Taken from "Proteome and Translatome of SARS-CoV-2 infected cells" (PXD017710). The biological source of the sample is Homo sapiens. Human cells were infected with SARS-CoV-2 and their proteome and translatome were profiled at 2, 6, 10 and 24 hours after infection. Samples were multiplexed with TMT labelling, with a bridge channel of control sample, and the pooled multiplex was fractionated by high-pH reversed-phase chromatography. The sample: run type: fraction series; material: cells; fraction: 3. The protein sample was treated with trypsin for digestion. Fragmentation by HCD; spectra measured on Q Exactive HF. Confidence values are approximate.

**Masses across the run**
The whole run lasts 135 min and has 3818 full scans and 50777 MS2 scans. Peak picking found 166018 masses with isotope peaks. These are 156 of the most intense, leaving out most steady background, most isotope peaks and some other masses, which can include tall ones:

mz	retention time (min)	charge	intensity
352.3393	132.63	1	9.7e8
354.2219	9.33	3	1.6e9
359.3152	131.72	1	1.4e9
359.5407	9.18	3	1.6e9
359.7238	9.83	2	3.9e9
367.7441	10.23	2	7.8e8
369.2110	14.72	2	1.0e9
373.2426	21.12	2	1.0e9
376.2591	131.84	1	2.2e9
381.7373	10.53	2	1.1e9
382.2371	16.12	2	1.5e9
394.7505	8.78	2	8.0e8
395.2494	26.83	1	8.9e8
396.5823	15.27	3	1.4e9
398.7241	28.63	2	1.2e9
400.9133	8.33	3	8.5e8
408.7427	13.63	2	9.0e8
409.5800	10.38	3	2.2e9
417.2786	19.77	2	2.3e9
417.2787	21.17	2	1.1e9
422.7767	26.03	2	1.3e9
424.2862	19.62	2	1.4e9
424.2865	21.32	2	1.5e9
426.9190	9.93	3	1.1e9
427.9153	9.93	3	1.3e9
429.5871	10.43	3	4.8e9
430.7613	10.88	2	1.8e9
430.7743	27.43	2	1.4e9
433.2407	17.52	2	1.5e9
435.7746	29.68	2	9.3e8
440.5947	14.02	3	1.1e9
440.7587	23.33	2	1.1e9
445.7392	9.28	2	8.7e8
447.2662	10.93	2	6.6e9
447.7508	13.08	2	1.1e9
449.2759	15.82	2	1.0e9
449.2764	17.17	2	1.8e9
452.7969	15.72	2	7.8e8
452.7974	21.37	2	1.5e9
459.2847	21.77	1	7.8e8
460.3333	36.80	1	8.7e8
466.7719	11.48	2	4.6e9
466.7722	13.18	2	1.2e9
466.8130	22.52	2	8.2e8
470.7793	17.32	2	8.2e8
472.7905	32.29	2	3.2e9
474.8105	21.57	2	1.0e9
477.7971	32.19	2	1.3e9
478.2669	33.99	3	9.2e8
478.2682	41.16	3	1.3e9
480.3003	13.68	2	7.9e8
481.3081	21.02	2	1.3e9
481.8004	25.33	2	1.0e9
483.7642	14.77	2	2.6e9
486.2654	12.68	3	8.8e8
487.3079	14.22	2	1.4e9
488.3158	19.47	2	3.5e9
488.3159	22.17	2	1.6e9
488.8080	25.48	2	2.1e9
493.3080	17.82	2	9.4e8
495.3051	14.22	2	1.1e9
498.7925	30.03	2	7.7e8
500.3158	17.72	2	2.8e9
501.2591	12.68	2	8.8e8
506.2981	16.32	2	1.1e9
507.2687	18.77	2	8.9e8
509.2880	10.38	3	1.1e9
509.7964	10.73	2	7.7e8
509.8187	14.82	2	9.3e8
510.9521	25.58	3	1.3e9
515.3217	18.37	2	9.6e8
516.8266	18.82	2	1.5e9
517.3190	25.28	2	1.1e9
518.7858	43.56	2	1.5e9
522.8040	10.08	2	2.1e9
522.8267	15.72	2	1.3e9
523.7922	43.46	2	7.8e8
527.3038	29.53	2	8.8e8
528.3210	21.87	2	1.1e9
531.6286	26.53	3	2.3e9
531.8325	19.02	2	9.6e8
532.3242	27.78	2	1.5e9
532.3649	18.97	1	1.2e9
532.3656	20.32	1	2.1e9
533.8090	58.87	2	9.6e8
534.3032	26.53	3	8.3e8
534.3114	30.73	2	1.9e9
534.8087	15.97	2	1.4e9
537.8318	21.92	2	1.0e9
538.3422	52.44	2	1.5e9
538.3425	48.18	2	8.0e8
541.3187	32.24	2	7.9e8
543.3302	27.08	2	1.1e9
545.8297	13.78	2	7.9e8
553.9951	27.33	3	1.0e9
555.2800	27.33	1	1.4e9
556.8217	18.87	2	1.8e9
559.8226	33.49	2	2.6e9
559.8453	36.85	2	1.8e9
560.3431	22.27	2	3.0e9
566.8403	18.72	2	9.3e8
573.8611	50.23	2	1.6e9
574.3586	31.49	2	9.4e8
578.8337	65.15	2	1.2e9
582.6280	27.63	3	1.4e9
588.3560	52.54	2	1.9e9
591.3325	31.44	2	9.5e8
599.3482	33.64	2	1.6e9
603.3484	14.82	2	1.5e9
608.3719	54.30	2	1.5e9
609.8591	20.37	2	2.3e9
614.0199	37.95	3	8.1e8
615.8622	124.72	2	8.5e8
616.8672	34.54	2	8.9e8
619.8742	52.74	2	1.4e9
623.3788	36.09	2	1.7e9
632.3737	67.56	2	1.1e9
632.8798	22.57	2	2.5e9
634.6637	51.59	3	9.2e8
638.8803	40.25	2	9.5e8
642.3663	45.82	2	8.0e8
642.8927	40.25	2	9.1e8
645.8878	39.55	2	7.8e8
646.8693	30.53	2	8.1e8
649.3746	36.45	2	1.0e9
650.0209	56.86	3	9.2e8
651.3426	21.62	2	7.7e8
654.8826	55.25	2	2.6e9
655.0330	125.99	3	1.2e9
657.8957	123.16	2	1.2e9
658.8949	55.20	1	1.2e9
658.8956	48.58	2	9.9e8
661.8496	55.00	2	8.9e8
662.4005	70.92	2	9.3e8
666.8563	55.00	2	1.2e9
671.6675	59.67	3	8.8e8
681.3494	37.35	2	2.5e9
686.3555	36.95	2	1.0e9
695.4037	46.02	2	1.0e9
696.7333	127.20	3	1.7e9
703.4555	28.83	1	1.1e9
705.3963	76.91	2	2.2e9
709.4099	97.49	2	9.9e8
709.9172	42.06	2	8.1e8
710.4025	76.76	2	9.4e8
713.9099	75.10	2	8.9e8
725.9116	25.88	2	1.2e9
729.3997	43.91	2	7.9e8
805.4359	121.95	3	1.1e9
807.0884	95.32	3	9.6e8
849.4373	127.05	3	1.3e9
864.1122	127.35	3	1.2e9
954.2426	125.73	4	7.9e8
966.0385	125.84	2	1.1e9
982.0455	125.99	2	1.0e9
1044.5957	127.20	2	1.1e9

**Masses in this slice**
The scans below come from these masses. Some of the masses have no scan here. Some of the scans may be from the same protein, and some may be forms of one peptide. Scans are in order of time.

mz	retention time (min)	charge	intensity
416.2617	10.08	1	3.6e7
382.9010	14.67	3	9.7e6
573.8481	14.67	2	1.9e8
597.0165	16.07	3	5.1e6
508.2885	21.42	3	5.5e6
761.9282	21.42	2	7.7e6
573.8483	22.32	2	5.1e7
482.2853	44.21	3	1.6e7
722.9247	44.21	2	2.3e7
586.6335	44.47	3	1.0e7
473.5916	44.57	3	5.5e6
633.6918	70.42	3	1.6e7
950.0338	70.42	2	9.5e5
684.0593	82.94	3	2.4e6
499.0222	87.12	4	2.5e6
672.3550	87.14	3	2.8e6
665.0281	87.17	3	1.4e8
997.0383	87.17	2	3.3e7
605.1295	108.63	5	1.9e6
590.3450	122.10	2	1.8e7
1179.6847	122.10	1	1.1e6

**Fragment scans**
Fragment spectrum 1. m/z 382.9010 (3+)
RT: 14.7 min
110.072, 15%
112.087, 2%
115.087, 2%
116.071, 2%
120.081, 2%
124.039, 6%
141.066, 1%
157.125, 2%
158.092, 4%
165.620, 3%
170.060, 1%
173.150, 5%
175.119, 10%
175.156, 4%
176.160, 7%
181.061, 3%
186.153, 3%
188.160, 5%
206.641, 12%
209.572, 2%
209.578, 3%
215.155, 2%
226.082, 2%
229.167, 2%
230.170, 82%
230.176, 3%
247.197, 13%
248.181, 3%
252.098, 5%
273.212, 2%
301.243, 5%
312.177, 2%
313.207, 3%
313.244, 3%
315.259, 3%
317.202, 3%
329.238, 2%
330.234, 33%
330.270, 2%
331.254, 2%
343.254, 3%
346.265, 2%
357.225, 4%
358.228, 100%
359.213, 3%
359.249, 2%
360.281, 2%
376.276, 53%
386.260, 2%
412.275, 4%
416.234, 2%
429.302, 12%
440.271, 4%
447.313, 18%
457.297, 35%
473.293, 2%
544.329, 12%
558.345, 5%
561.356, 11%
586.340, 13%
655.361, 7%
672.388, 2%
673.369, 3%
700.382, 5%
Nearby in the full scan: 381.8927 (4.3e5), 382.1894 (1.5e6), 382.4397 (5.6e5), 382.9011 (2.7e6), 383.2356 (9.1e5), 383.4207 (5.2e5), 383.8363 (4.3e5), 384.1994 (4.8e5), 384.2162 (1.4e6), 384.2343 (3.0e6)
Hits:
- [TMT6plex]-GGIEGGAK[TMT6plex] - 95%
From: UPF0415 protein C7orf25 (C7orf25, Q9BPX7)
Peaks accounted for: 230.170 [whole tag], 376.276 [y_1], 457.297 [b_3], 447.313 [y_2], 586.340 [b_4], 429.302 [a_3], 544.329 [y_4-NH3], 561.356 [y_4], 558.345 [a_4], 700.382 [b_6], 673.369 [y_5-NH3], 672.388 [y_5-H2O], 359.249 [y_1-NH3]

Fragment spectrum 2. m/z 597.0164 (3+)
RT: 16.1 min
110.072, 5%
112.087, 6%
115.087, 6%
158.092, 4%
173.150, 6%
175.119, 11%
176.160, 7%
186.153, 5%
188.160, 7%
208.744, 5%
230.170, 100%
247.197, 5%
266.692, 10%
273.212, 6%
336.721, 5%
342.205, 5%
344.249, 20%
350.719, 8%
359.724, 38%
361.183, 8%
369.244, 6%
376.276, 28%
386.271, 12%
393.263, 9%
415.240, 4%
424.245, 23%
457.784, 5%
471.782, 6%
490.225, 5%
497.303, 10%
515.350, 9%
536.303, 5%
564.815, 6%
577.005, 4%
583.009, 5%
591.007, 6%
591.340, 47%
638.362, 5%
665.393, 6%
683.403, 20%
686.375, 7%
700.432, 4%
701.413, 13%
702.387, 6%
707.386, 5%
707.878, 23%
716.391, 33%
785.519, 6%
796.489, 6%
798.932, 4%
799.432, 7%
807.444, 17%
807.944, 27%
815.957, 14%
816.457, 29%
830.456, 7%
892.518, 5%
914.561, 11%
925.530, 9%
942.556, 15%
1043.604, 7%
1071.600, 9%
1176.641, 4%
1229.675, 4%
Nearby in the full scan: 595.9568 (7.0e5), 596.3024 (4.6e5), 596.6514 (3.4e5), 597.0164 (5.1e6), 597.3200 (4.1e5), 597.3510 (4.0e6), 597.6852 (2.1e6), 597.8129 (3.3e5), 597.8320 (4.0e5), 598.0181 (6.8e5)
Hits:
- [TMT6plex]-RQVSIEEGERK[TMT6plex] - 99%
From: Ras-related protein Rab-6A (RAB6A, P20340) (or a close relative)
Peaks accounted for: 230.170 [whole tag], 591.340 [p-NH3^3], 359.724 [y_4^2], 376.276 [y_1], 424.245 [y_5^2], 683.403 [b_4-NH3], 942.556 [b_6], 701.413 [y_4-NH3], 386.271 [b_1], 914.561 [a_6], 266.692 [y_2^2], 497.303 [b_2-NH3], 1071.600 [b_7], 925.530 [b_6-NH3], 515.350 [y_2-NH3], 350.719 [b_4^2], 1043.604 [a_7], 830.456 [y_5-NH3], 112.087 [imm(R-NH3)], 702.387 [y_10^2], 471.782 [b_6^2], 564.815 [b_8^2], 591.007 [p-H2O^3], 796.489 [b_5-NH3], 342.205 [b_4-NH3^2], 707.386 [b_10^2], 638.362 [y_9^2], 536.303 [b_7^2], 1176.641 [y_8], 700.432 [b_4], 415.240 [y_5-H2O^2]

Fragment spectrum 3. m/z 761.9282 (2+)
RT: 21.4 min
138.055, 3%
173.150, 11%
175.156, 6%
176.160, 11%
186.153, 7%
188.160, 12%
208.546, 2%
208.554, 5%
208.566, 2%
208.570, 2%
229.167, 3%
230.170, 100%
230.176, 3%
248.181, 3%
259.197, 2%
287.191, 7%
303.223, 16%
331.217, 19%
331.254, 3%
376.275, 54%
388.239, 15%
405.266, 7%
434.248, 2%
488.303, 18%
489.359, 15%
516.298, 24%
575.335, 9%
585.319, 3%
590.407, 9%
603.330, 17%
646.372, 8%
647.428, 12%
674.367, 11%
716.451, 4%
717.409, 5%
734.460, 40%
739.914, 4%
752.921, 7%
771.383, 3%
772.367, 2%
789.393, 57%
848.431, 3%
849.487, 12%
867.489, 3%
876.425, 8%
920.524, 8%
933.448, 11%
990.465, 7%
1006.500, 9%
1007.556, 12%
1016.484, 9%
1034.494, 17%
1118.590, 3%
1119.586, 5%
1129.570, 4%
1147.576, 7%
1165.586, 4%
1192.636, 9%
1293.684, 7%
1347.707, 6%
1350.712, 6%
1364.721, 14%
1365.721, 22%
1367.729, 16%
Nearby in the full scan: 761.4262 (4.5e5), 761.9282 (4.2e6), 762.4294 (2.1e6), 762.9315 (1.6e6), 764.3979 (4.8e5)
Hits:
- [TMT6plex]-TGQSADSGTIK[TMT6plex] - 99%
From: Golgi-associated PDZ and coiled-coil motif-containing protein (GOPC, Q9HD26)
Peaks accounted for: 230.170 [whole tag], 789.393 [b_6], 376.275 [y_1], 734.460 [y_5], 516.298 [b_3], 331.217 [b_1], 488.303 [a_3], 1034.494 [b_9], 603.330 [b_4], 303.223 [a_1], 388.239 [b_2], 489.359 [y_2], 1007.556 [y_8], 647.428 [y_4], 849.487 [y_6], 674.367 [b_5], 933.448 [b_8], 1006.500 [a_9], 590.407 [y_3], 575.335 [a_4], 1192.636 [y_10], 1016.484 [b_9-H2O], 876.425 [b_7], 646.372 [a_5], 920.524 [y_7], 752.921 [p-H2O^2], 1147.576 [b_10], 1119.586 [a_10], 1129.570 [b_10-H2O], 716.451 [y_5-H2O], 771.383 [b_6-H2O], 848.431 [a_7], 585.319 [b_4-H2O], 1118.590 [y_9-NH3], 772.367 [b_6-NH3]

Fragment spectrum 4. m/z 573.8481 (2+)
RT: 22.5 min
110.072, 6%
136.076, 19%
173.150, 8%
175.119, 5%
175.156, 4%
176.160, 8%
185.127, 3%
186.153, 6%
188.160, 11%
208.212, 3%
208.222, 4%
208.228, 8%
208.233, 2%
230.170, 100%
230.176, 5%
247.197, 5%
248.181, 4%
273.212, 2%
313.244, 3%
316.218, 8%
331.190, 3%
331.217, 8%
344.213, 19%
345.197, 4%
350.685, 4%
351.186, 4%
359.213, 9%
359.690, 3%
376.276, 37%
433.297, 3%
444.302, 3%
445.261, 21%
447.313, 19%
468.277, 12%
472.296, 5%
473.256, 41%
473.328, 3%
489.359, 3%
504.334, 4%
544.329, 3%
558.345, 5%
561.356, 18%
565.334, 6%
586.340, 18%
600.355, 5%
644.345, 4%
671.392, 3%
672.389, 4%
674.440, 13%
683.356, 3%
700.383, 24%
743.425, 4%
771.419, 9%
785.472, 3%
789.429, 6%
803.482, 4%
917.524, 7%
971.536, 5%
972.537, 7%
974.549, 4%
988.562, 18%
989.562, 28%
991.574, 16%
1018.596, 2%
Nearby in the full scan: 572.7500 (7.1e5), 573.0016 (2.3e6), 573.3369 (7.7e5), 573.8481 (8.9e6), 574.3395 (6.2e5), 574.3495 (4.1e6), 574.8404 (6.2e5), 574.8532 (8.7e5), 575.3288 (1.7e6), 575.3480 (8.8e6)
Same neutral mass as scan 1, in a different charge state, but 8 min later. Recurring here: that scan's b_4, b_6, y_1, y_2 and y_4.
Hits:
- [TMT6plex]-GGIEGGAK[TMT6plex] - 75%
- [TMT6plex]-GGEIGGAK[TMT6plex] - 20%
These differ by one swap of neighbours.
From: UPF0415 protein C7orf25 (C7orf25, Q9BPX7), if the peptide is right
Peaks accounted for under the best match: 230.170 [whole tag], 376.276 [y_1], 700.383 [b_6], 344.213 [b_2], 447.313 [y_2], 561.356 [y_4], 586.340 [b_4], 771.419 [b_7], 316.218 [a_2], 565.334 [p-NH3^2], 558.345 [a_4], 803.482 [y_6], 672.389 [y_5-H2O], 504.334 [y_3], 743.425 [a_7], 544.329 [y_4-NH3], 785.472 [y_6-H2O]

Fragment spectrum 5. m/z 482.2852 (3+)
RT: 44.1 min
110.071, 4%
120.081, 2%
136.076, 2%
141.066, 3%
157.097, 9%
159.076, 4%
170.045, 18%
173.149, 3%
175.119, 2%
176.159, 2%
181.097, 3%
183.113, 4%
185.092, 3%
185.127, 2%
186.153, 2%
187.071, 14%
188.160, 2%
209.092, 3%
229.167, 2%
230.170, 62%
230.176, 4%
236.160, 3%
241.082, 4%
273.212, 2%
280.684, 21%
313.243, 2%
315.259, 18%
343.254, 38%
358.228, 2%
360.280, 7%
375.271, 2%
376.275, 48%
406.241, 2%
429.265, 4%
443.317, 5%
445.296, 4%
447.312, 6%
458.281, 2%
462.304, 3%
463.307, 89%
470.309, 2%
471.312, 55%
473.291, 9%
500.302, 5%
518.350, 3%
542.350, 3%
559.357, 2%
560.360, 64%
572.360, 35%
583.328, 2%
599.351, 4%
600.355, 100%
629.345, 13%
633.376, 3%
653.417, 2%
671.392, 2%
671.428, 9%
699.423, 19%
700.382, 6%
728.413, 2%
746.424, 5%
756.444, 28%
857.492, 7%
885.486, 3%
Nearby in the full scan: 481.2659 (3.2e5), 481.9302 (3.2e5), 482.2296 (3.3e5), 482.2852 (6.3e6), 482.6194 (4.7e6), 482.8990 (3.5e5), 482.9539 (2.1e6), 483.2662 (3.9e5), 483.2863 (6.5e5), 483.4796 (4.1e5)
Hits:
- [TMT6plex]-IQEVGEPSK[TMT6plex] - 99%
From: Translocation protein SEC62 (SEC62, Q99442)
Peaks accounted for: 600.355 [b_3], 463.307 [y_2], 560.360 [y_3], 230.170 [whole tag], 471.312 [b_2], 376.275 [y_1], 343.254 [b_1], 572.360 [a_3], 756.444 [b_5], 280.684 [y_3^2], 699.423 [b_4], 315.259 [a_1], 187.071 [int. GE], 157.097 [int. VG], 671.428 [a_4], 857.492 [a_6], 443.317 [a_2], 746.424 [y_5], 159.076 [int. GE-CO], 445.296 [y_2-H2O], 542.350 [y_3-H2O], 885.486 [b_6], 185.092 [int. PS], 728.413 [y_5-H2O], 583.328 [b_3-NH3], 671.392 [y_4-H2O]

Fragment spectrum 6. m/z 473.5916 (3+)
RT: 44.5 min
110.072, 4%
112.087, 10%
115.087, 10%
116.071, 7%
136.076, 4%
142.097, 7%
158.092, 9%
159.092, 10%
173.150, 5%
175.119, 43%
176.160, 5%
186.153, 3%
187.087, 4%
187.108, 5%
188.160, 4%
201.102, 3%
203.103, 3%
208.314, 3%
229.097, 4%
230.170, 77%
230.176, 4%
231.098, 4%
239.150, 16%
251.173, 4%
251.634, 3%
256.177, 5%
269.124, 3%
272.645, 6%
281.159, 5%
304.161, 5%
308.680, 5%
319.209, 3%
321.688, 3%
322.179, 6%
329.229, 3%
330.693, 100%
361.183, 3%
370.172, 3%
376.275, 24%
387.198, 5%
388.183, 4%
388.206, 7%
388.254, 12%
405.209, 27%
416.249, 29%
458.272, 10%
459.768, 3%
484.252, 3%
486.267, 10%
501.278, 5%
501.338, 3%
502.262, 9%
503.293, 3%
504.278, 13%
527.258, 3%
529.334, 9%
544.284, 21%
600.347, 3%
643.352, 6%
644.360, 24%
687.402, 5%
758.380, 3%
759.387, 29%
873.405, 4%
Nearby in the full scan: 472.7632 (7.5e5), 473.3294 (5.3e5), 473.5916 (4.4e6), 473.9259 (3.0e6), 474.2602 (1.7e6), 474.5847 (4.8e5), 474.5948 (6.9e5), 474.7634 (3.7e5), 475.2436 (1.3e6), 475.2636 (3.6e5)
Hits:
- [TMT6plex]-WIDDVRTER - 99%
From: Ras-related protein Rab-6A (RAB6A, P20340) (or a close relative)
Peaks accounted for: 330.693 [y_5^2], 230.170 [whole tag], 175.119 [y_1], 416.249 [b_1], 759.387 [b_4], 405.209 [y_3], 644.360 [b_3], 544.284 [y_4-NH3], 388.254 [a_1], 112.087 [imm(R-NH3)], 486.267 [int. VRTE], 159.092 [imm(W)], 529.334 [b_2], 158.092 [y_1-NH3], 502.262 [y_8^2], 388.206 [y_6^2], 643.352 [y_5-NH3], 322.179 [y_5-NH3^2], 272.645 [y_4-NH3^2], 304.161 [y_2], 387.198 [y_3-H2O], 256.177 [int. VR], 281.159 [y_4^2], 388.183 [y_3-NH3], 873.405 [y_7-NH3], 231.098 [int. TE], 758.380 [y_6-NH3], 321.688 [y_5-H2O^2], 501.338 [a_2], 203.103 [int. TE-CO]

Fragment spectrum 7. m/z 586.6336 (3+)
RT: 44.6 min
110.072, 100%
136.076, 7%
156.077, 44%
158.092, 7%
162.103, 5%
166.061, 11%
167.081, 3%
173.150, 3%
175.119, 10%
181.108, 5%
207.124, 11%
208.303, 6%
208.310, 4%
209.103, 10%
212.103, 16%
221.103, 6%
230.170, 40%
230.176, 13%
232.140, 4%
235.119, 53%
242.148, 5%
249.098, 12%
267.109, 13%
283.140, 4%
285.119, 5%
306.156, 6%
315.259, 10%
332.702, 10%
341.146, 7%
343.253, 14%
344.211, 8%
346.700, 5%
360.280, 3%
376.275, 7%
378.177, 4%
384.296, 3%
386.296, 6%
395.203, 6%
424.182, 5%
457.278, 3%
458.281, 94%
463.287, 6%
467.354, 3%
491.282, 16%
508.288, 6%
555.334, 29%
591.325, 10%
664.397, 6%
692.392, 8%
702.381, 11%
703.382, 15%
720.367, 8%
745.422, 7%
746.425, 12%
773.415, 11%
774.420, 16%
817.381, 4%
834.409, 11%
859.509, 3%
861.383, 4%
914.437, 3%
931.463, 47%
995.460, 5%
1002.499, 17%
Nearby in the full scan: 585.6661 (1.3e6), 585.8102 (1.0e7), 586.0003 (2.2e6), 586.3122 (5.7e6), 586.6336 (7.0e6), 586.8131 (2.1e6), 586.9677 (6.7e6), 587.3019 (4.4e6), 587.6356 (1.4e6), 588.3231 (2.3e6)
Hits:
- [TMT6plex]-IDPHAPNEM[Oxidation]LYGR - 99%
From: Glutathione S-transferase LANCL1 (LANCL1, O43813)
Peaks accounted for: 110.072 [imm(H)], 458.281 [b_2], 931.463 [y_8-CH4SO], 230.170 [whole tag], 555.334 [b_3], 1002.499 [y_9-CH4SO], 343.253 [b_1], 834.409 [y_7-CH4SO], 175.119 [y_1], 315.259 [a_1], 591.325 [y_5-CH4SO], 692.392 [b_4], 720.367 [y_6-CH4SO], 341.146 [int. PNE], 136.076 [imm(Y)], 158.092 [y_1-NH3], 745.422 [b_5-H2O], 306.156 [int. PHA], 395.203 [y_3], 508.288 [y_4], 664.397 [a_4], 346.700 [b_4^2], 995.460 [y_8], 232.140 [y_2], 283.140 [int. APN], 378.177 [y_3-NH3]

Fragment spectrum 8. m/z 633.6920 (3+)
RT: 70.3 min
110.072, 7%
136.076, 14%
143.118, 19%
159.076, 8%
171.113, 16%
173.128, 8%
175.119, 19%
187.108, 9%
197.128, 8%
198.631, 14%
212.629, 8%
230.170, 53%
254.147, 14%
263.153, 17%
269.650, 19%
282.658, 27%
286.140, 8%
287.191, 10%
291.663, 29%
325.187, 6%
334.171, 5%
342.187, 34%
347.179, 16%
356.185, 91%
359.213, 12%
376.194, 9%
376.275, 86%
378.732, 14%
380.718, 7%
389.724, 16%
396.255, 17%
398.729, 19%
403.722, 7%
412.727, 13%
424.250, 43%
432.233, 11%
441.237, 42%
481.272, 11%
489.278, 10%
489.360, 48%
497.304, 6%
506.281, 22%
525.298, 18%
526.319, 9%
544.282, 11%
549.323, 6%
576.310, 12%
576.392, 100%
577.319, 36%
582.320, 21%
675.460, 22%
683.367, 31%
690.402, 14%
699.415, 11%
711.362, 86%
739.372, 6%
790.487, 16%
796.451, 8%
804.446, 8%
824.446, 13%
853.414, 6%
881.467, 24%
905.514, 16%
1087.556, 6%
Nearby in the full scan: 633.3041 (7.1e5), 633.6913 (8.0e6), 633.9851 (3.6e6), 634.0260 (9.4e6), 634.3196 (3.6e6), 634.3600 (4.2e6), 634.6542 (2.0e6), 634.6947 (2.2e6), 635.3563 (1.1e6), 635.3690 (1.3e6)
Hits:
- [TMT6plex]-GHTGEIGLDDVSLK[TMT6plex] - 99%
From: Nephronectin (NPNT, Q6UXI9)
Peaks accounted for: 576.392 [y_3], 356.185 [b_5^2], 711.362 [b_5], 376.275 [y_1], 230.170 [whole tag], 489.360 [y_2], 424.250 [b_2], 441.237 [b_7^2], 683.367 [a_5], 291.663 [b_4^2], 282.658 [b_4-H2O^2], 881.467 [b_7], 675.460 [y_4], 582.320 [b_4], 143.118 [int. IG-CO], 525.298 [b_3], 396.255 [a_2], 263.153 [b_3^2], 347.179 [b_5-H2O^2], 171.113 [int. IG], 790.487 [y_5], 905.514 [y_6], 254.147 [b_3-H2O^2], 412.727 [b_6^2], 824.446 [b_6], 432.233 [b_7-H2O^2], 287.191 [b_1], 187.108 [int. VS], 159.076 [int. TG], 212.629 [b_2^2], 796.451 [a_6], 286.140 [int. GLD], 403.722 [b_6-H2O^2], 110.072 [imm(H)], 497.304 [a_3]
Further peaks fit a co-eluting peptide: [TMT6plex]-EFALNNENYSLSNR/3 at m/z 633.99, with 175.119 [y_1], 376.194 [y_3], 489.278 [y_4], 506.281 [b_2], 576.310 [y_5], 577.319 [b_3], 690.402 [b_4], 739.372 [y_6], 804.446 [b_5], 853.414 [y_7]

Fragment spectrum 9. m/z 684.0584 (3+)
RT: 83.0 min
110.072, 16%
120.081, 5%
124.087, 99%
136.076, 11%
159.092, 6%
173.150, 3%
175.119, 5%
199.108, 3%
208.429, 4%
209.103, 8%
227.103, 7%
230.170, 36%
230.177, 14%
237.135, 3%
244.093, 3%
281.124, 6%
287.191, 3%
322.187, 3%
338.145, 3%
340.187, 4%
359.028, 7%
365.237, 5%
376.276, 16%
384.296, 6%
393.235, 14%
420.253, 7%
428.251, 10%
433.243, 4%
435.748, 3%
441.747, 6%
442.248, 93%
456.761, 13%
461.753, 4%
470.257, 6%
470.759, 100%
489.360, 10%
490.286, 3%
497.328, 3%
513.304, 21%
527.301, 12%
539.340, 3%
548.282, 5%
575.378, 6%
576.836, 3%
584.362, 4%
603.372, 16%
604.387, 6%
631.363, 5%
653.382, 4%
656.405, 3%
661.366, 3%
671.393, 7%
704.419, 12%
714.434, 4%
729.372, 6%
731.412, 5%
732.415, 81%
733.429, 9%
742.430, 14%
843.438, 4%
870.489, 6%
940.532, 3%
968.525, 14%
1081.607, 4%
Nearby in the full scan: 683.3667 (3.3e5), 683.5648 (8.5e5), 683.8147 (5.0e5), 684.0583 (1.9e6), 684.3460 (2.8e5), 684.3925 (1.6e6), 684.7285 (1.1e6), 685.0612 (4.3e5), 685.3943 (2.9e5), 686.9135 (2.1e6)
Hits:
- [TMT6plex]-GPLSSAPEIVHEDLK[TMT6plex] - 90%
From: Cyclin-dependent kinase 16 (CDK16, Q00536)
Peaks accounted for: 230.170 [whole tag], 110.072 [imm(H)], 376.276 [y_1], 742.430 [b_6], 968.525 [b_8], 489.360 [y_2], 733.429 [y_4], 671.393 [b_5], 604.387 [y_3], 870.489 [y_5], 714.434 [a_6], 584.362 [b_4], 653.382 [b_5-H2O], 1081.607 [b_9], 287.191 [b_1], 497.328 [b_3], 435.748 [y_5^2], 940.532 [a_8]

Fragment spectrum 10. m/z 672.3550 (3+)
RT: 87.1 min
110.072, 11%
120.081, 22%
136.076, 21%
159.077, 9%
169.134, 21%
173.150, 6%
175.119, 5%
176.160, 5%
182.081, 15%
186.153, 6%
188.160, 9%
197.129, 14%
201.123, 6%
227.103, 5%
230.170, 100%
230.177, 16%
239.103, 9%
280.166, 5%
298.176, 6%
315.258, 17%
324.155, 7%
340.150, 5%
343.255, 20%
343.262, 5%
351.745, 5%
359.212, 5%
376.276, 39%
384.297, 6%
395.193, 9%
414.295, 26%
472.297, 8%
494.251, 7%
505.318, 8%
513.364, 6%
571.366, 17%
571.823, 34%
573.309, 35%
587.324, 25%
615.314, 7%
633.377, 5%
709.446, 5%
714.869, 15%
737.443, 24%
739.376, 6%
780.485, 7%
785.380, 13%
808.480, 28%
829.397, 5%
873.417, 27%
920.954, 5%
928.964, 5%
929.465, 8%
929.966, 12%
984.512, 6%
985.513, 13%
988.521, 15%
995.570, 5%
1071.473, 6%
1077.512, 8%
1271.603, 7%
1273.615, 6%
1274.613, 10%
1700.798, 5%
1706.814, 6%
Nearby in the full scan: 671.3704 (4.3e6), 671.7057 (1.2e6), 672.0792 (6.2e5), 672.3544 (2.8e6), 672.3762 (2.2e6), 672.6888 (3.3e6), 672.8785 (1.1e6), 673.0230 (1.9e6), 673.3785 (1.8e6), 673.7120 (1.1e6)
Hits: no confident match

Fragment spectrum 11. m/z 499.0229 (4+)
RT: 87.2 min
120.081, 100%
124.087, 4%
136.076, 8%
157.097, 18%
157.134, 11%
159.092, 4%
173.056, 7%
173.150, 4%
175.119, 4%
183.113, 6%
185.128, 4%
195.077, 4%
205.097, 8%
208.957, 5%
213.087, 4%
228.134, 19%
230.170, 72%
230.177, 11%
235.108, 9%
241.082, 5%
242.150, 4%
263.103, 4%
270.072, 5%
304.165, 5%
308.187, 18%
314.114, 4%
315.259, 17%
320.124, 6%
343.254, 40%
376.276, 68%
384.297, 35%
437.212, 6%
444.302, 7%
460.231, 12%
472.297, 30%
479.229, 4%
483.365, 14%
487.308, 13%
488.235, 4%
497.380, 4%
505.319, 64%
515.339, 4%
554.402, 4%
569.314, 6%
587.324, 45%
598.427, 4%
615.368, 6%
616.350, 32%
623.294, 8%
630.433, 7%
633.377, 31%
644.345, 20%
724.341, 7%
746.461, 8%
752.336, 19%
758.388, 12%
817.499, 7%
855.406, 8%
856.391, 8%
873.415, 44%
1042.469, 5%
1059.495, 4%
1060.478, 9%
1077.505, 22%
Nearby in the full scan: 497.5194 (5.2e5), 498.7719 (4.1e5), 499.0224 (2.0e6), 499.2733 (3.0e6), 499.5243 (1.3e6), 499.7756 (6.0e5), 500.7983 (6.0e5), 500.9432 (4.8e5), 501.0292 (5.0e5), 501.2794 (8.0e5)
Hits:
- [TMT6plex]-IEDGNDFGVAIQEK[TMT6plex] - 99%
From: Proteasome activator complex subunit 2 (PSME2, Q9UL46)
Peaks accounted for: 120.081 [imm(F)], 230.170 [whole tag], 376.276 [y_1], 505.319 [y_2], 587.324 [b_3], 873.415 [b_6], 343.254 [b_1], 616.350 [y_3-NH3], 633.377 [y_3], 472.297 [b_2], 1077.505 [b_8], 644.345 [b_4], 228.134 [int. GVA], 308.187 [y_3-H2O^2], 157.097 [int. GV], 315.259 [a_1], 487.308 [y_2-H2O], 758.388 [b_5], 157.134 [int. AI-CO], 1060.478 [b_8-NH3], 235.108 [int. DF-CO], 746.461 [y_4], 856.391 [b_6-NH3], 855.406 [b_6-H2O], 205.097 [int. FG], 173.056 [int. DG], 444.302 [a_2], 817.499 [y_5], 615.368 [y_3-H2O], 569.314 [b_3-H2O], 320.124 [int. DFG], 304.165 [int. FGV], 263.103 [int. DF], 1059.495 [b_8-H2O], 185.128 [int. AI], 242.150 [int. IQ]

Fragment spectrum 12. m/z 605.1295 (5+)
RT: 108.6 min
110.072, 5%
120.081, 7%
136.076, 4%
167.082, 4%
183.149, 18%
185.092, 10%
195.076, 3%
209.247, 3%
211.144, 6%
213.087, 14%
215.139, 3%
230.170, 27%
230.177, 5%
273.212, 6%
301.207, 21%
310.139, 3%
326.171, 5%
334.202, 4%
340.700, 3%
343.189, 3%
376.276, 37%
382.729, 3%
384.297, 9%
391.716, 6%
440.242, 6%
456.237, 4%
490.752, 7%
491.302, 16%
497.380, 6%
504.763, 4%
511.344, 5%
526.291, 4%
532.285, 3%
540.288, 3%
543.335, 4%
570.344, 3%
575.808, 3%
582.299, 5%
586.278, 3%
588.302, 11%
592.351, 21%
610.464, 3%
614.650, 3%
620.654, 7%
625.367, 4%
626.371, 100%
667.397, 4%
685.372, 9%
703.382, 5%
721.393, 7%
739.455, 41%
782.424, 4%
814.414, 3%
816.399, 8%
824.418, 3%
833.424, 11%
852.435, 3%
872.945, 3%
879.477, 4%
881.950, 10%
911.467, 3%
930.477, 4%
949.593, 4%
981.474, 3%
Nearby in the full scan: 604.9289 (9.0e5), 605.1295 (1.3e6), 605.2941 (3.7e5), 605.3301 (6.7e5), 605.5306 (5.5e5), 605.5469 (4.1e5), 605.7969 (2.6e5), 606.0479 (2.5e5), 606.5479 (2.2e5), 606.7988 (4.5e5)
Hits:
- [TMT6plex]-APLDIPIPDPPPK[TMT6plex]DDEMETDK[TMT6plex] with an M+1 precursor - 99%
From: Proteasome activator complex subunit 2 (PSME2, Q9UL46)
Peaks accounted for: 626.371 [b_4], 739.455 [b_5], 376.276 [y_1], 230.170 [whole tag], 592.351 [y_3], 301.207 [b_1], 183.149 [int. PL-CO], 491.302 [y_2], 213.087 [int. PD], 588.302 [y_11^3], 833.424 [y_10^2], 881.950 [y_11^2], 185.092 [int. PD-CO], 685.372 [int. PK[TMT6plex]DD], 620.654 [y_12^3], 721.393 [y_4], 273.212 [a_1], 211.144 [int. PL], 511.344 [b_3], 703.382 [y_4-H2O], 326.171 [int. PLD], 667.397 [int. PPK[TMT6plex]D], 782.424 [int. PPK[TMT6plex]DD], 930.477 [y_12^2], 949.593 [b_7], 879.477 [int. PPPK[TMT6plex]DD], 852.435 [y_5], 824.418 [y_10-H2O^2], 814.414 [int. PK[TMT6plex]DDE], 570.344 [int. PK[TMT6plex]D], 981.474 [y_6], 310.139 [int. PDP], 872.945 [y_11-H2O^2], 911.467 [int. PPK[TMT6plex]DDE]

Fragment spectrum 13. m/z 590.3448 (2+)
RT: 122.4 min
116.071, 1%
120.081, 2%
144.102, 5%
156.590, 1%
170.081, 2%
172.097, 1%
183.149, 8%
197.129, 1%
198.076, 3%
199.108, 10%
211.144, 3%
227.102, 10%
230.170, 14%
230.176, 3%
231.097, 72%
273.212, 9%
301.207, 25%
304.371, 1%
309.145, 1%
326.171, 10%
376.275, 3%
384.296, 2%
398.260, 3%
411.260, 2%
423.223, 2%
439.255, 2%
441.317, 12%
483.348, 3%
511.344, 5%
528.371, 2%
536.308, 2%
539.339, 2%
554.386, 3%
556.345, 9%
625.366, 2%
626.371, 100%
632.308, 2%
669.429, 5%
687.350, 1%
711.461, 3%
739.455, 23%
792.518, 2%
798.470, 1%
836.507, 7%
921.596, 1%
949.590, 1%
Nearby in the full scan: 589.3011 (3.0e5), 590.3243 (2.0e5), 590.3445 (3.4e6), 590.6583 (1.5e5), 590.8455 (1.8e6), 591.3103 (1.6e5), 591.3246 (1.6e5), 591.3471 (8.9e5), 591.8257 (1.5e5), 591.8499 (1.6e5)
Hits:
- [TMT6plex]-APLDIPIPD - 99%
From: Proteasome activator complex subunit 2 (PSME2, Q9UL46)
Peaks accounted for: 626.371 [b_4], 231.097 [y_2], 301.207 [b_1], 739.455 [b_5], 230.170 [whole tag], 326.171 [y_3-H2O], 273.212 [a_1], 183.149 [int. PL-CO], 836.507 [b_6], 511.344 [b_3], 211.144 [int. PL], 711.461 [a_5], 398.260 [b_2], 483.348 [a_3], 423.223 [y_4-H2O], 536.308 [y_5-H2O], 439.255 [int. PLDI], 921.596 [a_7], 949.590 [b_7]

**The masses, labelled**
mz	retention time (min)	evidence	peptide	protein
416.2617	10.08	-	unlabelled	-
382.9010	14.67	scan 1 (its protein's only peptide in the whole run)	[TMT6plex]-GGIEGGAK[TMT6plex]	C7orf25 (rests on one peptide)
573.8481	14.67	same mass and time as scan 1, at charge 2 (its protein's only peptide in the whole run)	[TMT6plex]-GGIEGGAK[TMT6plex]	C7orf25 (rests on one peptide)
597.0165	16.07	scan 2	[TMT6plex]-RQVSIEEGERK[TMT6plex]	RAB6A (or a close relative)
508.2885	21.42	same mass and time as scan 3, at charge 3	[TMT6plex]-TGQSADSGTIK[TMT6plex]	GOPC
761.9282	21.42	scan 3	[TMT6plex]-TGQSADSGTIK[TMT6plex]	GOPC
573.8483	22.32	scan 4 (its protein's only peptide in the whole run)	[TMT6plex]-GGIEGGAK[TMT6plex] (uncertain)	C7orf25, if the peptide is right (rests on one peptide)
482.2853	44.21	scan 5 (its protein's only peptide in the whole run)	[TMT6plex]-IQEVGEPSK[TMT6plex]	SEC62 (rests on one peptide)
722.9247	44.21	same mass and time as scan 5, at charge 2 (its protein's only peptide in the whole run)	[TMT6plex]-IQEVGEPSK[TMT6plex]	SEC62 (rests on one peptide)
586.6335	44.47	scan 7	[TMT6plex]-IDPHAPNEM[Oxidation]LYGR	LANCL1
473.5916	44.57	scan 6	[TMT6plex]-WIDDVRTER	RAB6A (or a close relative)
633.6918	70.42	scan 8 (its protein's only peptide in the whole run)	[TMT6plex]-GHTGEIGLDDVSLK[TMT6plex]	NPNT (rests on one peptide)
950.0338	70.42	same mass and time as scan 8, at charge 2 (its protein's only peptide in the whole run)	[TMT6plex]-GHTGEIGLDDVSLK[TMT6plex]	NPNT (rests on one peptide)
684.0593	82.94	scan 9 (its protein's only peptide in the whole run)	[TMT6plex]-GPLSSAPEIVHEDLK[TMT6plex]	CDK16 (rests on one peptide)
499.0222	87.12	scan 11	[TMT6plex]-IEDGNDFGVAIQEK[TMT6plex]	PSME2
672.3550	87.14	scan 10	unlabelled	-
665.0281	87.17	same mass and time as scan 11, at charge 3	[TMT6plex]-IEDGNDFGVAIQEK[TMT6plex]	PSME2
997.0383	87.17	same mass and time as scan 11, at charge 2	[TMT6plex]-IEDGNDFGVAIQEK[TMT6plex]	PSME2
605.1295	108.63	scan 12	[TMT6plex]-APLDIPIPDPPPK[TMT6plex]DDEMETDK[TMT6plex] with an M+1 precursor	PSME2
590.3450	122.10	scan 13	[TMT6plex]-APLDIPIPD	PSME2
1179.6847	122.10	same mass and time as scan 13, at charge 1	[TMT6plex]-APLDIPIPD	PSME2

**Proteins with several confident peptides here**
- Scans 2 and 6: 2 peptides of Ras-related protein Rab-6A (RAB6A, P20340). These scans cover residues 107-115 and 134-144 of its 208 residues. Each could also come from a close relative.
- Scans 11, 12 and 13: 3 peptides of Proteasome activator complex subunit 2 (PSME2, Q9UL46). These scans cover residues 62-82 and 132-145 of its 239 residues.